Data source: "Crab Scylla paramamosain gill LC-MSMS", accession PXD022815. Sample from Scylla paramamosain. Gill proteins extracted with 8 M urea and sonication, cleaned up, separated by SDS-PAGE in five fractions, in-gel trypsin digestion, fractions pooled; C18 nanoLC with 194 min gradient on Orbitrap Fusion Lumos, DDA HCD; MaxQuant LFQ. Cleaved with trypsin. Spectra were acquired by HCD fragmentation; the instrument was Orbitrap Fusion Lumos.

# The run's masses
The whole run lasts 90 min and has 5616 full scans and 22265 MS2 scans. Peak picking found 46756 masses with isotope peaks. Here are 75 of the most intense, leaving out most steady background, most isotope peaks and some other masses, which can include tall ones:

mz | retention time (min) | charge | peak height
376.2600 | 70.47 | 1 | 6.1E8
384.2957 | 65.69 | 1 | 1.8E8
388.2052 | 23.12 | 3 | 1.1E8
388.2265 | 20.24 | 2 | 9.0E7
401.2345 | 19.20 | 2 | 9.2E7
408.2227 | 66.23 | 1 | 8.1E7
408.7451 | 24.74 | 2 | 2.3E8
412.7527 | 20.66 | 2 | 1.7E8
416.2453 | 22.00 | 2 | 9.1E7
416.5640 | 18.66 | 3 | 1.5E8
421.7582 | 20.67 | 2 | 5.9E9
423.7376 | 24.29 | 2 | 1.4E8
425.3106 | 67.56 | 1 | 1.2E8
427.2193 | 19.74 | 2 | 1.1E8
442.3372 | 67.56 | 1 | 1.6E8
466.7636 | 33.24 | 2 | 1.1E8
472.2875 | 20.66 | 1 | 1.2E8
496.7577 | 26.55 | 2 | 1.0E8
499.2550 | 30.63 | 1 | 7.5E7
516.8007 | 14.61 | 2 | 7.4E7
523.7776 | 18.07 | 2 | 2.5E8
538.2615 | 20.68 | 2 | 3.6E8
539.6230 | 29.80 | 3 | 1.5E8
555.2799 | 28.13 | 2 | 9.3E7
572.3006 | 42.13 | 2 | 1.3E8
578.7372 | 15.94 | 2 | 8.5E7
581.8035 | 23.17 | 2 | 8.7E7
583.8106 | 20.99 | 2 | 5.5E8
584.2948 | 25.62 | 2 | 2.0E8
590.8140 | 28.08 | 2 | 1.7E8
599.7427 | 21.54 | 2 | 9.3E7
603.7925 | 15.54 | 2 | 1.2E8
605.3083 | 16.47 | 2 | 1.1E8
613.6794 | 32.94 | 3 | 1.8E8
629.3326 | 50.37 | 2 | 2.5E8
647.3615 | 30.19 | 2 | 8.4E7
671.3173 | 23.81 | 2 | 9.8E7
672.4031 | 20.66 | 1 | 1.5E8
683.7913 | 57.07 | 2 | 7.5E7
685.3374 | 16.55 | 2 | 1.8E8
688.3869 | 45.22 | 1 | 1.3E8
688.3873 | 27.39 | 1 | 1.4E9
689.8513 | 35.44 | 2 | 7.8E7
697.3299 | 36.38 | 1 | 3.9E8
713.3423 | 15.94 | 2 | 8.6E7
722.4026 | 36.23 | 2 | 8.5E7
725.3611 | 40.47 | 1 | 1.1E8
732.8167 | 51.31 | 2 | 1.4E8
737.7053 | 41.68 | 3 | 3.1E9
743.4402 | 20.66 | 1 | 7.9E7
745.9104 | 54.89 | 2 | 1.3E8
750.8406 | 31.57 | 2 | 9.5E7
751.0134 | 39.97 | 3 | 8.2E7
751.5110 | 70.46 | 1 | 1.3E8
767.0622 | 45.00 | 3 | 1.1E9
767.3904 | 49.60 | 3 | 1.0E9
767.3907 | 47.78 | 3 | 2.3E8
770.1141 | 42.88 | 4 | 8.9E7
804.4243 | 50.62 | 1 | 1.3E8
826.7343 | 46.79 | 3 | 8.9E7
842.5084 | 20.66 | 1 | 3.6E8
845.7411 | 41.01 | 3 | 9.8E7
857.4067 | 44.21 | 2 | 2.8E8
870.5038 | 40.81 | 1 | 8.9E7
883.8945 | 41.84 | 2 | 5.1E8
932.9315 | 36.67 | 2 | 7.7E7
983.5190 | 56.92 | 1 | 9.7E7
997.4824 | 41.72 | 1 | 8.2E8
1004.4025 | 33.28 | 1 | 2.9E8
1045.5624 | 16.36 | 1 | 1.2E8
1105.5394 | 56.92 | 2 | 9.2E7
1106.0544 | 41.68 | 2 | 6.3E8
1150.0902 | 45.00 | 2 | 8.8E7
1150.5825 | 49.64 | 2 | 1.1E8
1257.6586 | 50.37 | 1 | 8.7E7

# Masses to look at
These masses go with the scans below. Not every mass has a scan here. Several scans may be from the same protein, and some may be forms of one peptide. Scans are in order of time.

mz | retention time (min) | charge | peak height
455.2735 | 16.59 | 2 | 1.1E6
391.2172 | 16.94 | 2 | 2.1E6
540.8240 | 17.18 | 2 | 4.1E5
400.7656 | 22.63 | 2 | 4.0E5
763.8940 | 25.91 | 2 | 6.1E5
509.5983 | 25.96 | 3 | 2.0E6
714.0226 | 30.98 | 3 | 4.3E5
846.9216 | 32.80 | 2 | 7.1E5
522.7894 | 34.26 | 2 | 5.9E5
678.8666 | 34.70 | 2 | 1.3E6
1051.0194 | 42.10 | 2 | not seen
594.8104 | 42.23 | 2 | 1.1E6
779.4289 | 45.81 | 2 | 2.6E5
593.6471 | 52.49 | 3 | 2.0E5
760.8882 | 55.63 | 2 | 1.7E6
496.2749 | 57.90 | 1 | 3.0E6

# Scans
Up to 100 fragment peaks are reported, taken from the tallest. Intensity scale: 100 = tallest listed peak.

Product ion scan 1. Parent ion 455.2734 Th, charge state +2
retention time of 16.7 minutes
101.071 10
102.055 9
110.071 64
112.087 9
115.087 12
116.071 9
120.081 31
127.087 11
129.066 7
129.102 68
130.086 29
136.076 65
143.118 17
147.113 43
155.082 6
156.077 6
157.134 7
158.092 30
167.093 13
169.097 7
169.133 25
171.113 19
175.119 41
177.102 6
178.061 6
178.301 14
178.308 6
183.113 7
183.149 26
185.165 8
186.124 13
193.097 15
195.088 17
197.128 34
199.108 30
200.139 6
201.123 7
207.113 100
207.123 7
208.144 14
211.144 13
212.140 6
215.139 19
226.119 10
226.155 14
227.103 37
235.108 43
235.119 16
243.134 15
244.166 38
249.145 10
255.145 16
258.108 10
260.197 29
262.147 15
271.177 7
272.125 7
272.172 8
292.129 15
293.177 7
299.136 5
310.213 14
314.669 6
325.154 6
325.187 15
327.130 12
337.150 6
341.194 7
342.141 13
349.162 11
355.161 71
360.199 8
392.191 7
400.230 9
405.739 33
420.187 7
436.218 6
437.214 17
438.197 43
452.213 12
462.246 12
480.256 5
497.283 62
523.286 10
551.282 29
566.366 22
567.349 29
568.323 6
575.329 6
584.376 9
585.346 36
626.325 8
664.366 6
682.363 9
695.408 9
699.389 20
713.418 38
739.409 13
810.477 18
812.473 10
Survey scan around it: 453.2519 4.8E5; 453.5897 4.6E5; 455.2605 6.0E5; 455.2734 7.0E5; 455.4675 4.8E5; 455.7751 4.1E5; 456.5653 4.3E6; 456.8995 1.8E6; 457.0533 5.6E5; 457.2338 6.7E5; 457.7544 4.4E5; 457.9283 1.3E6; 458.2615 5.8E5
Sequences that fit:
  VPEQPVIK, 95%
Source protein: Gillcin (A0A8T9DLA8)
Matched peaks: y1 +K 147.113, y2 +I 260.197, y5 +QPV 584.376, y6 +E 713.418, y7 +P 810.477, y7++ 405.739, b2 +VP 197.128, b5 +EQP 551.282, y1-H2O 129.102, y1-NH3 130.086, y5-NH3 567.349, y6-H2O 695.408, b4-H2O 436.218, a2 169.133, a5 523.286, Imm-Q 101.071, Imm-E 102.055

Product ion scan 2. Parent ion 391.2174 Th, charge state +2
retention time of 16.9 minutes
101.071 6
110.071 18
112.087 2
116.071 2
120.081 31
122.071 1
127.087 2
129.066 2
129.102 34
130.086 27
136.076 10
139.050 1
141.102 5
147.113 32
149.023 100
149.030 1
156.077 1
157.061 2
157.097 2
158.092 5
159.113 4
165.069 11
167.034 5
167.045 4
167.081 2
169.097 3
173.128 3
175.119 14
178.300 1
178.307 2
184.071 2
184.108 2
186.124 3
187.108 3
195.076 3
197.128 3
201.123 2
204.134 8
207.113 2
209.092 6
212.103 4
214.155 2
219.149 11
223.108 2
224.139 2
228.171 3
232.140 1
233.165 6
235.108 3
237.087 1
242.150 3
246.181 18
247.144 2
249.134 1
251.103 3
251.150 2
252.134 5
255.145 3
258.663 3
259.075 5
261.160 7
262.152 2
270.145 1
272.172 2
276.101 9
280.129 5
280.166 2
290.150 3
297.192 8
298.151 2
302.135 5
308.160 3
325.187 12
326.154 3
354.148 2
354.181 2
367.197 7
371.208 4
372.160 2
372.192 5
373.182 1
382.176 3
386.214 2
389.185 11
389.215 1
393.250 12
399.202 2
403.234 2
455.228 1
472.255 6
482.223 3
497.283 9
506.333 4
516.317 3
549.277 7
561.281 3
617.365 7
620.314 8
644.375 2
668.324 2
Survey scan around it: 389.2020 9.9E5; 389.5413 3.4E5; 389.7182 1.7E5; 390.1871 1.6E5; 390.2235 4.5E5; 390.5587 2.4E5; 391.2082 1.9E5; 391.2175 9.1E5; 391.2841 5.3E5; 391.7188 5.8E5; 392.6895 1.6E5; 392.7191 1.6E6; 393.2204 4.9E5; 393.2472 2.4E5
Sequences that fit:
  SMGIFVK, 90%
Source protein: PDZ domain-containing protein (O3P69_008152, A0AAW0T0G1)
Matched peaks: y1 +K 147.113, y2 +V 246.181, y3 +F 393.250, y4 +I 506.333, b3 +SMG 276.101, b4 +I 389.185, y1-H2O 129.102, y1-NH3 130.086, y2-H2O 228.171, Imm-F 120.081

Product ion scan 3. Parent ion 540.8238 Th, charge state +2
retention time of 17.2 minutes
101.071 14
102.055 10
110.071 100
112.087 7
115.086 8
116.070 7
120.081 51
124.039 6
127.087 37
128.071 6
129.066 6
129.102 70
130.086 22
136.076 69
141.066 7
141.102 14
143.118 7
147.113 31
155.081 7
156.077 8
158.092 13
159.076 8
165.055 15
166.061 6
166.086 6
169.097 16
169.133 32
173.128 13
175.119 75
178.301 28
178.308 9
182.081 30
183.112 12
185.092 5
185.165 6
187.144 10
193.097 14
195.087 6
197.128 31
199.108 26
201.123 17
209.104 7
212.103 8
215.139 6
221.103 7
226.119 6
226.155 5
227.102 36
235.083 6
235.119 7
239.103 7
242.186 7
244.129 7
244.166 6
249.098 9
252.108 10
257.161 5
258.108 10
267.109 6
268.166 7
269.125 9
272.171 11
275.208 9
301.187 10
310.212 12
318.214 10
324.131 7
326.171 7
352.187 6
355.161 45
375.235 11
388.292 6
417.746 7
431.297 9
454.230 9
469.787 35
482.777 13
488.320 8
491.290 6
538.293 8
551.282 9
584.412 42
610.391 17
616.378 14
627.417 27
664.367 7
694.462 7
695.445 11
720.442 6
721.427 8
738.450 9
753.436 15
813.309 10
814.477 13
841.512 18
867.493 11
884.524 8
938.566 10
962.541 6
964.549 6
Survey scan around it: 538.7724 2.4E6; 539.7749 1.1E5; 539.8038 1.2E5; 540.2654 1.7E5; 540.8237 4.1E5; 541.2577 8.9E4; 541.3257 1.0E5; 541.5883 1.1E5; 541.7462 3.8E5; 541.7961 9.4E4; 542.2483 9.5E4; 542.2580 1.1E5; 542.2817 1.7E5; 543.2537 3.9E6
Relative to scan 1, this peptide measures about 171.10 Da heavier. Recurring here: that scan's b2, b5 and y1. Shifted by that mass, divided by the ion's charge: scan 1's y2 to 431.297 (y3 here), y6 to 884.524 (y7 here), y7++ to 491.290 (y8++ here).
Sequences that fit:
  VPEQPVIK[+43.0058]K, 90%
Source protein: Gillcin (A0A8T9DLA8)
Matched peaks: y1 +K 147.113, y2 +K[+43.0058] 318.214, y3 +I 431.297, y5 +PV 627.417, y7 +EQ 884.524, y8++ +P 491.290, b2 +VP 197.128, b3 +E 326.171, b4 +Q 454.230, b5 +P 551.282, y1-H2O 129.102, y1-NH3 130.086, y2-NH3 301.187, y5-NH3 610.391, y6-NH3 738.450, y7-NH3 867.493, y8-NH3 964.549, y8-NH3++ 482.777, a2 169.133, Imm-Q 101.071, Imm-E 102.055

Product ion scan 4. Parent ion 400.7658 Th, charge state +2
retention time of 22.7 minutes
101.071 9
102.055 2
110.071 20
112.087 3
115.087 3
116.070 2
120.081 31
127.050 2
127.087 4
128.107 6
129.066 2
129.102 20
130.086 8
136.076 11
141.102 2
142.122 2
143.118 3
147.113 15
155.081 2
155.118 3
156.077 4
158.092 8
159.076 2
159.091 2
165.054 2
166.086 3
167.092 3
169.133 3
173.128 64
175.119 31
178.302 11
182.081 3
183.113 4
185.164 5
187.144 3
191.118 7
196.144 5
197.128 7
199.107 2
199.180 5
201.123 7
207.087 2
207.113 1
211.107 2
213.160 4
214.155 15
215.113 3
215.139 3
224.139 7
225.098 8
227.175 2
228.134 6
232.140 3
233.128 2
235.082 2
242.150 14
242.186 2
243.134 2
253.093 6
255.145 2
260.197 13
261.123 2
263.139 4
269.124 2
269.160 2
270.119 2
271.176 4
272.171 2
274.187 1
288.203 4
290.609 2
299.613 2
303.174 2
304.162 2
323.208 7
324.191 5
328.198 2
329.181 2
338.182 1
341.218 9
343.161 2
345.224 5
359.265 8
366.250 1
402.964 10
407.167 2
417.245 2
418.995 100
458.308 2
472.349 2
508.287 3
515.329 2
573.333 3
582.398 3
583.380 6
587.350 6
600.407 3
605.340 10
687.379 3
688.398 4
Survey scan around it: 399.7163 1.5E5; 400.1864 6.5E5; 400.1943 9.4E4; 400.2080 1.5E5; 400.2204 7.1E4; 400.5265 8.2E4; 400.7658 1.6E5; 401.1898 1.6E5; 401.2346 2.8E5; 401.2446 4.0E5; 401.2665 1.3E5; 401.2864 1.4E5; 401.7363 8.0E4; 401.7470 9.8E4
Sequences that fit:
  TVQIVLK, 98%
Source protein: Transglutaminase-like domain-containing protein (O3P69_012822, A0AAW0TQQ7)
Matched peaks: y1 +K 147.113, y2 +L 260.197, y3 +V 359.265, y4 +I 472.349, y5 +Q 600.407, b2 +TV 201.123, b3 +Q 329.181, y1-H2O 129.102, y1-NH3 130.086, y2-H2O 242.186, y5-NH3 583.380, b2-H2O 183.113, a2 173.128, Imm-Q 101.071

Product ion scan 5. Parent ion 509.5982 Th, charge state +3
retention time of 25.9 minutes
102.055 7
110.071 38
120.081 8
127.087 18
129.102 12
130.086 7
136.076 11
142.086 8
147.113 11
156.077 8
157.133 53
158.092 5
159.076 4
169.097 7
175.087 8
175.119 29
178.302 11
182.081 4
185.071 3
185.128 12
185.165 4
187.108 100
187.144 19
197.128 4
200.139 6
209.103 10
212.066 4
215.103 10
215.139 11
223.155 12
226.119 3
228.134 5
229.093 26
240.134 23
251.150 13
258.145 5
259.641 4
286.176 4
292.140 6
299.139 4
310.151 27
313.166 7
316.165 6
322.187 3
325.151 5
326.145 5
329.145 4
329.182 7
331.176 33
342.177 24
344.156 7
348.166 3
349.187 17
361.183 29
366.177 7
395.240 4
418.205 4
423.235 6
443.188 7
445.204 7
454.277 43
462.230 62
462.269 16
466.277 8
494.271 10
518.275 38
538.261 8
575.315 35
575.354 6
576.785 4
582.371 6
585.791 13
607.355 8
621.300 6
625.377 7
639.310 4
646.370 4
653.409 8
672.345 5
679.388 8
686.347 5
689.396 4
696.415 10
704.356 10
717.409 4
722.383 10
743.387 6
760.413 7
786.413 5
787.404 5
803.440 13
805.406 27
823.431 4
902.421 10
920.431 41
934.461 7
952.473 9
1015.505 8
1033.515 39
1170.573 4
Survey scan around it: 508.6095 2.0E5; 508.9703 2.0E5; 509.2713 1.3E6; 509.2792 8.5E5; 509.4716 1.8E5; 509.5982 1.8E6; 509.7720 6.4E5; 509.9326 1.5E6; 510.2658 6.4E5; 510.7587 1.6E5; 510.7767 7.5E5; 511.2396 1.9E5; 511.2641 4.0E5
Sequences that fit:
  ALTAHLDTELTGER, 99%
Source protein: C-type lectin domain-containing protein (O3P69_005516, A0AAW0UC35)
Matched peaks: y1 +R 175.119, y3 +GE 361.183, y4 +T 462.230, y5 +L 575.315, y6 +E 704.356, y7 +T 805.406, y8 +D 920.431, y9 +L 1033.515, y10 +H 1170.573, y10++ 585.791, b2 +AL 185.128, b3 +T 286.176, b5 +AH 494.271, b6 +L 607.355, b7 +D 722.383, b8 +T 823.431, b9 +E 952.473, y1-NH3 158.092, y3-NH3 344.156, y4-NH3 445.204, y6-H2O 686.347, y8-H2O 902.421, y9-H2O 1015.505, y10-H2O++ 576.785, b9-H2O 934.461, a2 157.133, a5 466.277, internal-TAH-H2O 292.140, internal-TAH 310.151, internal-AHL 322.187, internal-HLD 366.177, internal-LTAH 423.235, Imm-E 102.055, Imm-H 110.071

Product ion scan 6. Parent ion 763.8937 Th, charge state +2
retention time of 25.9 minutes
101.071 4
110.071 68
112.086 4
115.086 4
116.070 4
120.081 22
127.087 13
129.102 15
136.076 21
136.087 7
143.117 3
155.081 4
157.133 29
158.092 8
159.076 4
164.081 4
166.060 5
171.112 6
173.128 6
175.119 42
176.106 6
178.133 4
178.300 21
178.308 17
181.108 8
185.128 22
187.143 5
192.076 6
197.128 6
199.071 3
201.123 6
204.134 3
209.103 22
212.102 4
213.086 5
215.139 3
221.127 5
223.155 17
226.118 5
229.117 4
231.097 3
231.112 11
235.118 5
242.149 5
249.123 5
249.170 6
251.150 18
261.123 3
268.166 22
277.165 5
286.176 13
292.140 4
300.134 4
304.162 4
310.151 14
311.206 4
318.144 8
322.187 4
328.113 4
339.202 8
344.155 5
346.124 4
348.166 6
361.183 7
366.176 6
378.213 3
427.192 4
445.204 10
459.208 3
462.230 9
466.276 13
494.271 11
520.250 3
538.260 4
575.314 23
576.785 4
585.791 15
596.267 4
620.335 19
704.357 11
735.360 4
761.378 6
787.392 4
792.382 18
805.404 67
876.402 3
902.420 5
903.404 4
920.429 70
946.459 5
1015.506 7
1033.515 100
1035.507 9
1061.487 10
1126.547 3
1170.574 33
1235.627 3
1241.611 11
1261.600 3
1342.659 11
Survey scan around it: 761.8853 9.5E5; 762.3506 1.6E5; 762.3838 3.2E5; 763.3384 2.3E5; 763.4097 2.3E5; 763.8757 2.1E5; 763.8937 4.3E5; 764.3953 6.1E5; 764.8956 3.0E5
The same neutral mass as scan 5, in a different charge state and at about the same time. Shared peaks include scan 5's y4, y5, y6, y7, y8, y9, y10 and y10++.
Sequences that fit:
  ALTAHLDTELTGER, 99%
Source protein: C-type lectin domain-containing protein (O3P69_005516, A0AAW0UC35)
Matched peaks: y1 +R 175.119, y2 +E 304.162, y3 +G 361.183, y4 +T 462.230, y5 +L 575.314, y6 +E 704.357, y7 +T 805.404, y8 +D 920.429, y9 +L 1033.515, y10 +H 1170.574, y10++ 585.791, y11 +A 1241.611, y12 +T 1342.659, b2 +AL 185.128, b3 +T 286.176, b5 +AH 494.271, y1-NH3 158.092, y3-NH3 344.155, y4-NH3 445.204, y7-H2O 787.392, y8-H2O 902.420, y8-NH3 903.404, y9-H2O 1015.506, y10-H2O++ 576.785, b3-H2O 268.166, b4-H2O 339.202, a2 157.133, a5 466.276, internal-TG 159.076, internal-AH-CO 181.108, internal-LT-CO 187.143, internal-LT-H2O 197.128, internal-LD-CO 201.123, internal-AH 209.103, internal-TE-H2O 213.086, internal-LT 215.139, internal-HL-CO 223.155, internal-LD 229.117, internal-TE 231.097, internal-HL 251.150, internal-TAH-H2O 292.140, internal-TAH 310.151, internal-AHL 322.187, internal-DTE-H2O 328.113, internal-DTE 346.124, internal-HLD 366.176, internal-LDTE 459.208, Imm-H 110.071, Imm-R-NH3 112.086

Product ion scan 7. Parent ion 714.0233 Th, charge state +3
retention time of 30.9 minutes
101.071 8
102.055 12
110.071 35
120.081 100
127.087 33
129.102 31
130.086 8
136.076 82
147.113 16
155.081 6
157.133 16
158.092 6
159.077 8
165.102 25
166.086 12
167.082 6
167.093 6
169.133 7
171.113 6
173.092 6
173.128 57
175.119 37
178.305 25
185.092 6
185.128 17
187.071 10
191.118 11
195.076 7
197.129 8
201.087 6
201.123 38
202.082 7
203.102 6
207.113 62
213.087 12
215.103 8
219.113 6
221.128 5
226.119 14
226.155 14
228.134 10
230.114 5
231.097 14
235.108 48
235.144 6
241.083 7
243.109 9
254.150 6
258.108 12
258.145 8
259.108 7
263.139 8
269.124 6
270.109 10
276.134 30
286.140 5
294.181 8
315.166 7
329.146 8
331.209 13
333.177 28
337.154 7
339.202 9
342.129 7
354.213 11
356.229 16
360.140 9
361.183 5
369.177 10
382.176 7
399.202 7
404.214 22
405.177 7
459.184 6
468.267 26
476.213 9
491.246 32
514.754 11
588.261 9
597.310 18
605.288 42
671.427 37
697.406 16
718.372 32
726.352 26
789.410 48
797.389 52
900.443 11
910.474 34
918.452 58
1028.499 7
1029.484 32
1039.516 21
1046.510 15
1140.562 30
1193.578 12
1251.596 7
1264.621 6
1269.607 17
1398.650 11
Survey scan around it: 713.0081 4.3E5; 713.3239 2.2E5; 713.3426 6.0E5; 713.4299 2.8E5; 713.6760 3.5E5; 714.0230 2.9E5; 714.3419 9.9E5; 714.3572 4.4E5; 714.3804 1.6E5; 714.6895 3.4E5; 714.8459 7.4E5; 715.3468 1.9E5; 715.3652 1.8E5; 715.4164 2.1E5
Sequences that fit:
  LAK[+43.0058]VDATEETELAEEHGVR, 90%
Source protein: Protein disulfide-isomerase (O3P69_013689, A0AAW0SPC2)
Matched peaks: y1 +R 175.119, y3 +GV 331.209, y4 +H 468.267, y5 +E 597.310, y6 +E 726.352, y7 +A 797.389, y7++ 399.202, y8 +L 910.474, y9 +E 1039.516, y10 +T 1140.562, y11 +E 1269.607, y12 +E 1398.650, b2 +LA 185.128, b3 +K[+43.0058] 356.229, y1-NH3 158.092, y11-H2O 1251.596, b3-NH3 339.202, a2 157.133, internal-VDA 286.140, internal-TEE-H2O 342.129, internal-TEE 360.140, Imm-E 102.055, Imm-H 110.071

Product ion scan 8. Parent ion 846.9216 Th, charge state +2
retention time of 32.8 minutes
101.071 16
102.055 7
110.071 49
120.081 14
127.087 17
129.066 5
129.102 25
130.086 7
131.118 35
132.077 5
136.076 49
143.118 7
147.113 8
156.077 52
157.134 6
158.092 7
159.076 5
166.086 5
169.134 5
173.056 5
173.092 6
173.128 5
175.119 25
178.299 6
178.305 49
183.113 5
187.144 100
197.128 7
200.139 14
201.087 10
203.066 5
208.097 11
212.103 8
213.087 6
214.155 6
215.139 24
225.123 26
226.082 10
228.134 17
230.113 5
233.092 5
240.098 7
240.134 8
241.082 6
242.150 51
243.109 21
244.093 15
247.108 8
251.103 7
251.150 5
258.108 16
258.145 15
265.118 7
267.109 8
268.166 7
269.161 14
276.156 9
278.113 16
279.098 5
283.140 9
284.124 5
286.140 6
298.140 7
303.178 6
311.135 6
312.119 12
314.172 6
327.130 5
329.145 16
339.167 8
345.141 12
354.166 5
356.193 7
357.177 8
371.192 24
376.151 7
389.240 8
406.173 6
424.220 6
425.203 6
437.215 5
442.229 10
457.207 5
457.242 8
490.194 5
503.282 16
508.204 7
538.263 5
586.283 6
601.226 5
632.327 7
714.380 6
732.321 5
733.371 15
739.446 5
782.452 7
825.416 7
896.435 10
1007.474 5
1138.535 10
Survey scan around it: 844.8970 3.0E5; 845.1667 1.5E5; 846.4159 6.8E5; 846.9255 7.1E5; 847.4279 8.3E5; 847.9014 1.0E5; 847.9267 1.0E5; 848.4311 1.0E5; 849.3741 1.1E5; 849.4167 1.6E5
Sequences that fit:
  LQEAINQYTENLEK, 99%
Source protein: EGF-like domain-containing protein (O3P69_001466, A0AAW0UXX4)
Matched peaks: y1 +K 147.113, y2 +E 276.156, y3 +L 389.240, y4 +N 503.282, y5 +E 632.327, y6 +T 733.371, y7 +Y 896.435, y9 +NQ 1138.535, b2 +LQ 242.150, b3 +E 371.192, b4 +A 442.229, y1-H2O 129.102, y1-NH3 130.086, y2-H2O 258.145, y8-NH3 1007.474, b2-NH3 225.123, b3-NH3 354.166, b4-H2O 424.220, b4-NH3 425.203, a2 214.155, internal-QEA-H2O 311.135, internal-EAI 314.172, internal-TEN-H2O 327.130, internal-QEA 329.145, internal-ENL-H2O 339.167, internal-TEN 345.141, internal-INQ 356.193, internal-ENL 357.177, internal-NQY 406.173, internal-YTEN 508.204, Imm-Q 101.071, Imm-E 102.055, Imm-Y 136.076

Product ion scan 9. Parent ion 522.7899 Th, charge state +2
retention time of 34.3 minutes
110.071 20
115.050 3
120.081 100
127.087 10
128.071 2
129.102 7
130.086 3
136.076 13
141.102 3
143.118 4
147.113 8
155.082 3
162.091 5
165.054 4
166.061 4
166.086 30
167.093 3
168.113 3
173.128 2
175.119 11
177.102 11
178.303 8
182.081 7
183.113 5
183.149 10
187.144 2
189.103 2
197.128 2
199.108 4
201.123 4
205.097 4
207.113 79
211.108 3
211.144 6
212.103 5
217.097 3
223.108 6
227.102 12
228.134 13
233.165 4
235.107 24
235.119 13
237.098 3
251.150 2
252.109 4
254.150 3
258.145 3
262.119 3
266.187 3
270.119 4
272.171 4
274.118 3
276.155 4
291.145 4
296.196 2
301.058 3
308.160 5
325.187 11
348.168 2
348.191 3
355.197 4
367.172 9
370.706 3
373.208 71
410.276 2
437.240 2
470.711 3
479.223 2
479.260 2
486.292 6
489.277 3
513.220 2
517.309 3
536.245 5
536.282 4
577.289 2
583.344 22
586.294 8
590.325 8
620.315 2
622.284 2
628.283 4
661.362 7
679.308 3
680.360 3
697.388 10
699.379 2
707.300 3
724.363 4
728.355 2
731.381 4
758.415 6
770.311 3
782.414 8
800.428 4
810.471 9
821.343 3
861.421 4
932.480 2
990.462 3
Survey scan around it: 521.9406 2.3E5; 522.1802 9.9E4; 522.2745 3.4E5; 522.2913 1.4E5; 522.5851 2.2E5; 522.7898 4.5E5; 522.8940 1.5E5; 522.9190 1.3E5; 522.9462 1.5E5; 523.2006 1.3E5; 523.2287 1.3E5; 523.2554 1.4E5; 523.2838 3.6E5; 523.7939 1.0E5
Sequences that fit:
  SFLNPLPEK, 99%
Source protein: Transglutaminase-like domain-containing protein (O3P69_012822, A0AAW0TQQ7)
Matched peaks: y1 +K 147.113, y2 +E 276.155, y3 +P 373.208, y4 +L 486.292, y5 +P 583.344, y6 +N 697.388, y7 +L 810.471, b2 +SF 235.107, b3 +L 348.191, y1-H2O 129.102, y1-NH3 130.086, y2-H2O 258.145, y3-H2O 355.197, y6-NH3 680.360, b2-H2O 217.097, a2 207.113, internal-PL-CO 183.149, internal-PE-CO 199.108, internal-PL 211.144, internal-NP 212.103, internal-PE 227.102, internal-LN 228.134, internal-LNP 325.187, internal-PLPE 437.240, Imm-F 120.081

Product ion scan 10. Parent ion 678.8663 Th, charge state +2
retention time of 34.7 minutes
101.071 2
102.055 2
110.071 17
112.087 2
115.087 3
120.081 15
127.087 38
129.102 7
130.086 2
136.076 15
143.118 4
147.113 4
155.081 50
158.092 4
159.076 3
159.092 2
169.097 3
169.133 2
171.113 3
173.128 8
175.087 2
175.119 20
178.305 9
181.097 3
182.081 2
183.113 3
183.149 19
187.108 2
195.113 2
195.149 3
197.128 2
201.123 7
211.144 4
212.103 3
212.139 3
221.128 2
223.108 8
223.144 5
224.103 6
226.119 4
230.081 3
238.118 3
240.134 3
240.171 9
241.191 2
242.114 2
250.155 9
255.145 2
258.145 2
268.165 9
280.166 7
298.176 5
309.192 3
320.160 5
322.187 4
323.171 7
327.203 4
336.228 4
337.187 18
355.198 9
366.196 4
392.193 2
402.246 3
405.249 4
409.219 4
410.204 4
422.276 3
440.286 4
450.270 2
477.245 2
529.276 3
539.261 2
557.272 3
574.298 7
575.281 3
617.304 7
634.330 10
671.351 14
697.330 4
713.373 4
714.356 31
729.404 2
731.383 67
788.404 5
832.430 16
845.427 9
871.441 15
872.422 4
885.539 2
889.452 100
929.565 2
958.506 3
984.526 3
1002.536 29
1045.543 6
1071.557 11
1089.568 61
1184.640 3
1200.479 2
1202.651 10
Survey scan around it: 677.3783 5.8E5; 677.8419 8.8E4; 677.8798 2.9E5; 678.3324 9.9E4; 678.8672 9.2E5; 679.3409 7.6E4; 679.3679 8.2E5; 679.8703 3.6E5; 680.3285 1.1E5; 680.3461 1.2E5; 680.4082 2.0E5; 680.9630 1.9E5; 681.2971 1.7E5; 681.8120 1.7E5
Sequences that fit:
  GPISIGTPPQSFR, 99%
Source protein: Peptidase A1 domain-containing protein (O3P69_004967, A0AAW0UAD2)
Matched peaks: y1 +R 175.119, y2 +F 322.187, y3 +S 409.219, y5 +PQ 634.330, y6 +P 731.383, y6++ 366.196, y7 +T 832.430, y8 +G 889.452, y9 +I 1002.536, y10 +S 1089.568, y11 +I 1202.651, b2 +GP 155.081, b3 +I 268.165, b4 +S 355.198, y1-NH3 158.092, y3-NH3 392.193, y5-NH3 617.304, y6-H2O 713.373, y6-NH3 714.356, y8-H2O 871.441, y8-NH3 872.422, y9-H2O 984.526, y10-H2O 1071.557, y11-H2O 1184.640, b3-H2O 250.155, b4-H2O 337.187, b5-H2O 450.270, a2 127.087, a3 240.171, a4 327.203, internal-IG-CO 143.118, internal-GT 159.076, internal-IG 171.113, internal-IS-CO 173.128, internal-IS-H2O 183.113, internal-PI-CO 183.149, internal-PP 195.113, internal-IS 201.123, internal-PI 211.144, internal-PQ 226.119, internal-SIG-H2O 240.134, internal-SIG 258.145, internal-PIS-H2O 280.166, internal-PIS 298.176, internal-PPQ 323.171, internal-PPQS 410.204, internal-PPQSF 557.272, Imm-Q 101.071, Imm-R-NH3 112.087, Imm-F 120.081

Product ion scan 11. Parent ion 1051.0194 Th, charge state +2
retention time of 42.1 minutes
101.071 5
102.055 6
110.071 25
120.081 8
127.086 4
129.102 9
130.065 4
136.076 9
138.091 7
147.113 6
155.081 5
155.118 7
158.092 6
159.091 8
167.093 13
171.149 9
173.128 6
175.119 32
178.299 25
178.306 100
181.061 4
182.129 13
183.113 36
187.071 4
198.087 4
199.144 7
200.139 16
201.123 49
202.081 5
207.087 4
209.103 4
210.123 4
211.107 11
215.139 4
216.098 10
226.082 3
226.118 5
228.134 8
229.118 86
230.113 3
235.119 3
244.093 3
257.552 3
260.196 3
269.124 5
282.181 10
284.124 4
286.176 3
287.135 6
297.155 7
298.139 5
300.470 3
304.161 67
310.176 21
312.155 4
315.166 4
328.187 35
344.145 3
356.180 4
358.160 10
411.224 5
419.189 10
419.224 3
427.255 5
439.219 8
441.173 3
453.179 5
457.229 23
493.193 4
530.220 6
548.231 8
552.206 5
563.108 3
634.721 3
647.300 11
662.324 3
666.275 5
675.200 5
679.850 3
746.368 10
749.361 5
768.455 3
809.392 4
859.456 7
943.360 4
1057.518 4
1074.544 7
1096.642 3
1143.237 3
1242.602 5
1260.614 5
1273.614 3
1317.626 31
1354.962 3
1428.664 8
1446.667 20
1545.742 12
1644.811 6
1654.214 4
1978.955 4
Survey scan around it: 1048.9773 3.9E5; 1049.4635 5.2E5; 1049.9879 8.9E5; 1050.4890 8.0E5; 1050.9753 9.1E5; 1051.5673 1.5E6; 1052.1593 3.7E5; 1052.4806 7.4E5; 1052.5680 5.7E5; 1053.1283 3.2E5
Sequences that fit:
  EVVEVVEGGENTIVVEDER, 99%
Source protein: Gillcin (A0A8T9DLA8)
Matched peaks: y1 +R 175.119, y2 +E 304.161, y3 +D 419.189, y4 +E 548.231, y5 +V 647.300, y6 +V 746.368, y7 +I 859.456, y9 +NT 1074.544, y11 +GE 1260.614, y12 +G 1317.626, y13 +E 1446.667, y14 +V 1545.742, y15 +V 1644.811, b2 +EV 229.118, b3 +V 328.187, b4 +E 457.229, y1-NH3 158.092, y2-NH3 287.135, y4-H2O 530.220, y9-NH3 1057.518, y13-H2O 1428.664, b2-H2O 211.107, b3-H2O 310.176, b4-H2O 439.219, a1 102.055, a2 201.123, internal-VV-CO 171.149, internal-EG 187.071, internal-NT-H2O 198.087, internal-VV 199.144, internal-TI 215.139, internal-NT 216.098, internal-EN-H2O 226.082, internal-EN 244.093, internal-VED 344.145, internal-VVEV 427.255

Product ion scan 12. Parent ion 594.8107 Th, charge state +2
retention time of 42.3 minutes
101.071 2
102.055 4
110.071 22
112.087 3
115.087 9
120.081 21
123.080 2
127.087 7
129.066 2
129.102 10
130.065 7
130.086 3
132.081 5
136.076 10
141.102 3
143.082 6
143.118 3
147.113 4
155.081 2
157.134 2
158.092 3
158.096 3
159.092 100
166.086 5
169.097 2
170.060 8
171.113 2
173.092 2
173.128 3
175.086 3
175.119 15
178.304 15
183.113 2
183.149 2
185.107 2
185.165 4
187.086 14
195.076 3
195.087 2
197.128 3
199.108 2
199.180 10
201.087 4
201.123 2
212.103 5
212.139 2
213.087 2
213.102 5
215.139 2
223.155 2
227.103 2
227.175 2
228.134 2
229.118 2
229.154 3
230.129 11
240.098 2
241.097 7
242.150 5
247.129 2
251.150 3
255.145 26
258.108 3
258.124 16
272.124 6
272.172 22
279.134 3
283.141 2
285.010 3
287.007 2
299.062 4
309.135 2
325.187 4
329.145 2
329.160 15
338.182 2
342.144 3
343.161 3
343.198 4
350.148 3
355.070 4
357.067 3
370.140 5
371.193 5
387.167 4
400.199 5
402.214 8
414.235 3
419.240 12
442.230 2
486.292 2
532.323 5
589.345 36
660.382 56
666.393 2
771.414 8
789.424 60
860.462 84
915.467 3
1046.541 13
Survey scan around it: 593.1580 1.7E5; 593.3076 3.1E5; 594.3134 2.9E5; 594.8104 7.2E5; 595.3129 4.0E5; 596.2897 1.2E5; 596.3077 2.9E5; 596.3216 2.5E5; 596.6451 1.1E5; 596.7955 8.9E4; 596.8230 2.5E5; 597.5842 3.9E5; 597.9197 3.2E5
Sequences that fit:
  AAWAEAGLFPR, 99%
Source protein: transketolase (O3P69_006009, A0AAW0U555)
Matched peaks: y1 +R 175.119, y2 +P 272.172, y3 +F 419.240, y4 +L 532.323, y5 +G 589.345, y6 +A 660.382, y7 +E 789.424, y8 +A 860.462, y9 +W 1046.541, b2 +AA 143.082, b3 +W 329.160, b4 +A 400.199, y1-NH3 158.092, y2-NH3 255.145, y3-NH3 402.214, y7-H2O 771.414, a2 115.087, internal-AG-CO 101.071, internal-AG 129.066, internal-GL-CO 143.118, internal-GL 171.113, internal-AE-CO 173.092, internal-AE 201.087, internal-AW-CO 230.129, internal-EAG-H2O 240.098, internal-AGL 242.150, internal-EAG 258.108, internal-AW 258.124, internal-AEA 272.124, internal-AEAG 329.145, internal-EAGL 371.193, internal-WAE 387.167, Imm-E 102.055, Imm-R-NH3 112.087, Imm-F 120.081, Imm-W 159.092

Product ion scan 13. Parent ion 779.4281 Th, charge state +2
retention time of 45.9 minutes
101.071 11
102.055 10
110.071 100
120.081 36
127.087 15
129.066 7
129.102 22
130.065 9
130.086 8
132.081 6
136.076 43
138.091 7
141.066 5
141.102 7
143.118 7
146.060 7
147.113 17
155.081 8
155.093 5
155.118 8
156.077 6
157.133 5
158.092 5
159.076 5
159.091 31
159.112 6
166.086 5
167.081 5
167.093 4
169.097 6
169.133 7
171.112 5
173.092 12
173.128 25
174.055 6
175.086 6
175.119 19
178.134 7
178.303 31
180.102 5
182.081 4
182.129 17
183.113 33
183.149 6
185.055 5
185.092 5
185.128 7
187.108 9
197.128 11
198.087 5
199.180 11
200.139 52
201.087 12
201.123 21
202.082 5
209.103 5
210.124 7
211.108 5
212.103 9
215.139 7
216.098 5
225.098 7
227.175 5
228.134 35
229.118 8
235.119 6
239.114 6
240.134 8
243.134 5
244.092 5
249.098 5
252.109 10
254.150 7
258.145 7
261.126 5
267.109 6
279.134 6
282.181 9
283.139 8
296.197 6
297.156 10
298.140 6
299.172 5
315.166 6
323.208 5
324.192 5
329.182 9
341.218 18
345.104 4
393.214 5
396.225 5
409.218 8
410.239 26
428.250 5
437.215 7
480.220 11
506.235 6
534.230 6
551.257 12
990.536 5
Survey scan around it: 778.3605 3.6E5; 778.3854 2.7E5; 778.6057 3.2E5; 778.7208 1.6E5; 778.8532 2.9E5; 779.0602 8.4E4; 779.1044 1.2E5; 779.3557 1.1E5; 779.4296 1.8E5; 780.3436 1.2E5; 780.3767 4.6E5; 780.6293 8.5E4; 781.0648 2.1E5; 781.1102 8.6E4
Sequences that fit: none found

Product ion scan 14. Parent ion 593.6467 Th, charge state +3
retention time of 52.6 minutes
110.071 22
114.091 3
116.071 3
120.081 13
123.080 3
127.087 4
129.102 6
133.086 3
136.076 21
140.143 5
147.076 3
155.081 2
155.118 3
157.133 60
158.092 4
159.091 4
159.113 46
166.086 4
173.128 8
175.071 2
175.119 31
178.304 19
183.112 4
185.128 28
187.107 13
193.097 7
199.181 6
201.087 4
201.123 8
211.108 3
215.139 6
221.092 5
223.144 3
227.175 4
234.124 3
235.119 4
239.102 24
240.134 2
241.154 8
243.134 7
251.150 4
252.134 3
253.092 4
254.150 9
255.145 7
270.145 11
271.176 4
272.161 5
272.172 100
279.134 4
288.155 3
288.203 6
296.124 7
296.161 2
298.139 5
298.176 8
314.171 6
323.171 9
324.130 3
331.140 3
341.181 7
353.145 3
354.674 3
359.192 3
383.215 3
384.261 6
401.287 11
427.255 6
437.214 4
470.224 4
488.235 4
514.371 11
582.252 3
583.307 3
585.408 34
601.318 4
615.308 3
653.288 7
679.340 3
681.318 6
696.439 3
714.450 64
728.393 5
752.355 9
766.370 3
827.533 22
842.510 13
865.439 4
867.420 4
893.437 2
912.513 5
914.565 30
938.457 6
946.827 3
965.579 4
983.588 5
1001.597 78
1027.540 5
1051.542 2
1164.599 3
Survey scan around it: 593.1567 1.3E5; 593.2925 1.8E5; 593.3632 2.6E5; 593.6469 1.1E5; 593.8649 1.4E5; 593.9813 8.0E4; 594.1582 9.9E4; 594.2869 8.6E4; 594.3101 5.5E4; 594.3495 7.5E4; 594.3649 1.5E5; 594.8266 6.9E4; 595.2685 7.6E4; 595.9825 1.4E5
Sequences that fit:
  SVVSELHDAILEVDPR, 95%
Source protein: DUF3456 domain-containing protein (O3P69_006557, A0AAW0U7W2)
Matched peaks: y1 +R 175.119, y2 +P 272.172, y5 +EVD 615.308, y6 +L 728.393, y8 +AI 912.513, y9 +D 1027.540, y10 +H 1164.599, b2 +SV 187.107, b8 867.420, b9 +A 938.457, b10 +I 1051.542, y1-NH3 158.092, y2-NH3 255.145, a2 159.113, internal-HDA 324.130, internal-AILE 427.255, internal-LHDA 437.214, Imm-H 110.071
Looks chimeric with: ALSSIEAILIR (2+), giving b2 185.128, b3 272.161, y2 288.203, b4 359.192, y3 401.287, y4 514.371, y5 585.408, b6 601.318, y6 714.450, y7 827.533, y8 914.565, y9 1001.597

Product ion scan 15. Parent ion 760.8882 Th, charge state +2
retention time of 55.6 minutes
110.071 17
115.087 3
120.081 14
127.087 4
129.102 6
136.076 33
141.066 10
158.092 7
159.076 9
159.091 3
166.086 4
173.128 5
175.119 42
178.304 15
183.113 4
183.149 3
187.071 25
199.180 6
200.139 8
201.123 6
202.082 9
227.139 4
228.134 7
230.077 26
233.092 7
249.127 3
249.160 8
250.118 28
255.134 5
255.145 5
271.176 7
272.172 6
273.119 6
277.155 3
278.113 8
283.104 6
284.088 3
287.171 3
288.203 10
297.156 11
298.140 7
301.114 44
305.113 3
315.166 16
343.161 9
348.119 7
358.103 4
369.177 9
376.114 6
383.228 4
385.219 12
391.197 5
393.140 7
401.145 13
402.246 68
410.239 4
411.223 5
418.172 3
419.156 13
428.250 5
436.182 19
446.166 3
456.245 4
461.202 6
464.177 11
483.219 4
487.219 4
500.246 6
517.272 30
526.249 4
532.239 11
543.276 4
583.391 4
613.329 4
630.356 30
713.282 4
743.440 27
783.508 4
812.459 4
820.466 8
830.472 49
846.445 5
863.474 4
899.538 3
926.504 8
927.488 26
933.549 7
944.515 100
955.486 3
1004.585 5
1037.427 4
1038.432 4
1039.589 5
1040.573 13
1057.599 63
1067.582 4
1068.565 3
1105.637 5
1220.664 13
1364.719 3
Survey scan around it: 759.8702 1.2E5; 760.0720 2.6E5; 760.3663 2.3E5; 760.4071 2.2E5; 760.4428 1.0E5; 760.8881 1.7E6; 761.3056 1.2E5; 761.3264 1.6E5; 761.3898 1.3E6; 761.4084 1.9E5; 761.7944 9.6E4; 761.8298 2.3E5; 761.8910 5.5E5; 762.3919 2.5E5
Sequences that fit:
  ADNYLNSLIDNIR, 99%
Source protein: Transglutaminase-like domain-containing protein (O3P69_012822, A0AAW0TQQ7)
Matched peaks: y1 +R 175.119, y2 +I 288.203, y3 +N 402.246, y4 +D 517.272, y5 +I 630.356, y6 +L 743.440, y7 +S 830.472, y8 +N 944.515, y9 +L 1057.599, y10 +Y 1220.664, b2 +AD 187.071, b3 +N 301.114, b4 +Y 464.177, y1-NH3 158.092, y2-NH3 271.176, y3-NH3 385.219, y4-NH3 500.246, y5-NH3 613.329, y7-H2O 812.459, y8-H2O 926.504, y8-NH3 927.488, y9-H2O 1039.589, y9-NH3 1040.573, b3-H2O 283.104, b3-NH3 284.088, b4-H2O 446.166, a2 159.076, a3 273.119, a4 436.182, internal-SL-CO 173.128, internal-SL-H2O 183.113, internal-LN-CO 200.139, internal-SL 201.123, internal-NS 202.082, internal-LN 228.134, internal-DN 230.077, internal-YL-CO 249.160, internal-NY-CO 250.118, internal-YL 277.155, internal-NY 278.113, internal-LNS-H2O 297.156, internal-LNS 315.166, internal-IDN 343.161, internal-NYL 391.197, internal-DNY 393.140, internal-LNSL 428.250, internal-LIDN 456.245, Imm-Y 136.076

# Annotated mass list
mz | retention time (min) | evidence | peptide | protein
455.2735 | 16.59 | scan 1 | VPEQPVIK | Gillcin (A0A8T9DLA8)
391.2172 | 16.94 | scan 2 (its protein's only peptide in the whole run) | SMGIFVK | PDZ domain-containing protein (A0AAW0T0G1) (rests on one peptide)
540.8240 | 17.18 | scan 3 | VPEQPVIK[+43.0058]K | Gillcin (A0A8T9DLA8)
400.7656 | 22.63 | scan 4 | TVQIVLK | Transglutaminase-like domain-containing protein (A0AAW0TQQ7)
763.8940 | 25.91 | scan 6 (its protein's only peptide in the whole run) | ALTAHLDTELTGER | C-type lectin domain-containing protein (A0AAW0UC35) (rests on one peptide)
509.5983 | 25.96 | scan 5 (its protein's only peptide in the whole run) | ALTAHLDTELTGER | C-type lectin domain-containing protein (A0AAW0UC35) (rests on one peptide)
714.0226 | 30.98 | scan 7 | LAK[+43.0058]VDATEETELAEEHGVR | Protein disulfide-isomerase (A0AAW0SPC2)
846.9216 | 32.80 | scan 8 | LQEAINQYTENLEK | EGF-like domain-containing protein (A0AAW0UXX4)
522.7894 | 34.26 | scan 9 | SFLNPLPEK | Transglutaminase-like domain-containing protein (A0AAW0TQQ7)
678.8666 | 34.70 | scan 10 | GPISIGTPPQSFR | Peptidase A1 domain-containing protein (A0AAW0UAD2)
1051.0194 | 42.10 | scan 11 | EVVEVVEGGENTIVVEDER | Gillcin (A0A8T9DLA8)
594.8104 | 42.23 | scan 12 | AAWAEAGLFPR | transketolase (A0AAW0U555)
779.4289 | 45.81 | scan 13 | unlabelled | -
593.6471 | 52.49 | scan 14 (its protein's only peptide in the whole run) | SVVSELHDAILEVDPR | DUF3456 domain-containing protein (A0AAW0U7W2) (rests on one peptide)
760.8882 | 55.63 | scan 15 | ADNYLNSLIDNIR | Transglutaminase-like domain-containing protein (A0AAW0TQQ7)
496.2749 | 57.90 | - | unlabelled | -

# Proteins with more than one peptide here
- Scans 1, 3 and 11: 3 peptides of Gillcin (A0A8T9DLA8). These scans cover residues 144-162 and 170-178 of its 216 residues.
- Scans 4, 9 and 15: 3 peptides of Transglutaminase-like domain-containing protein (O3P69_012822, A0AAW0TQQ7). These scans cover residues 123-135, 666-672 and 769-777 of its 846 residues.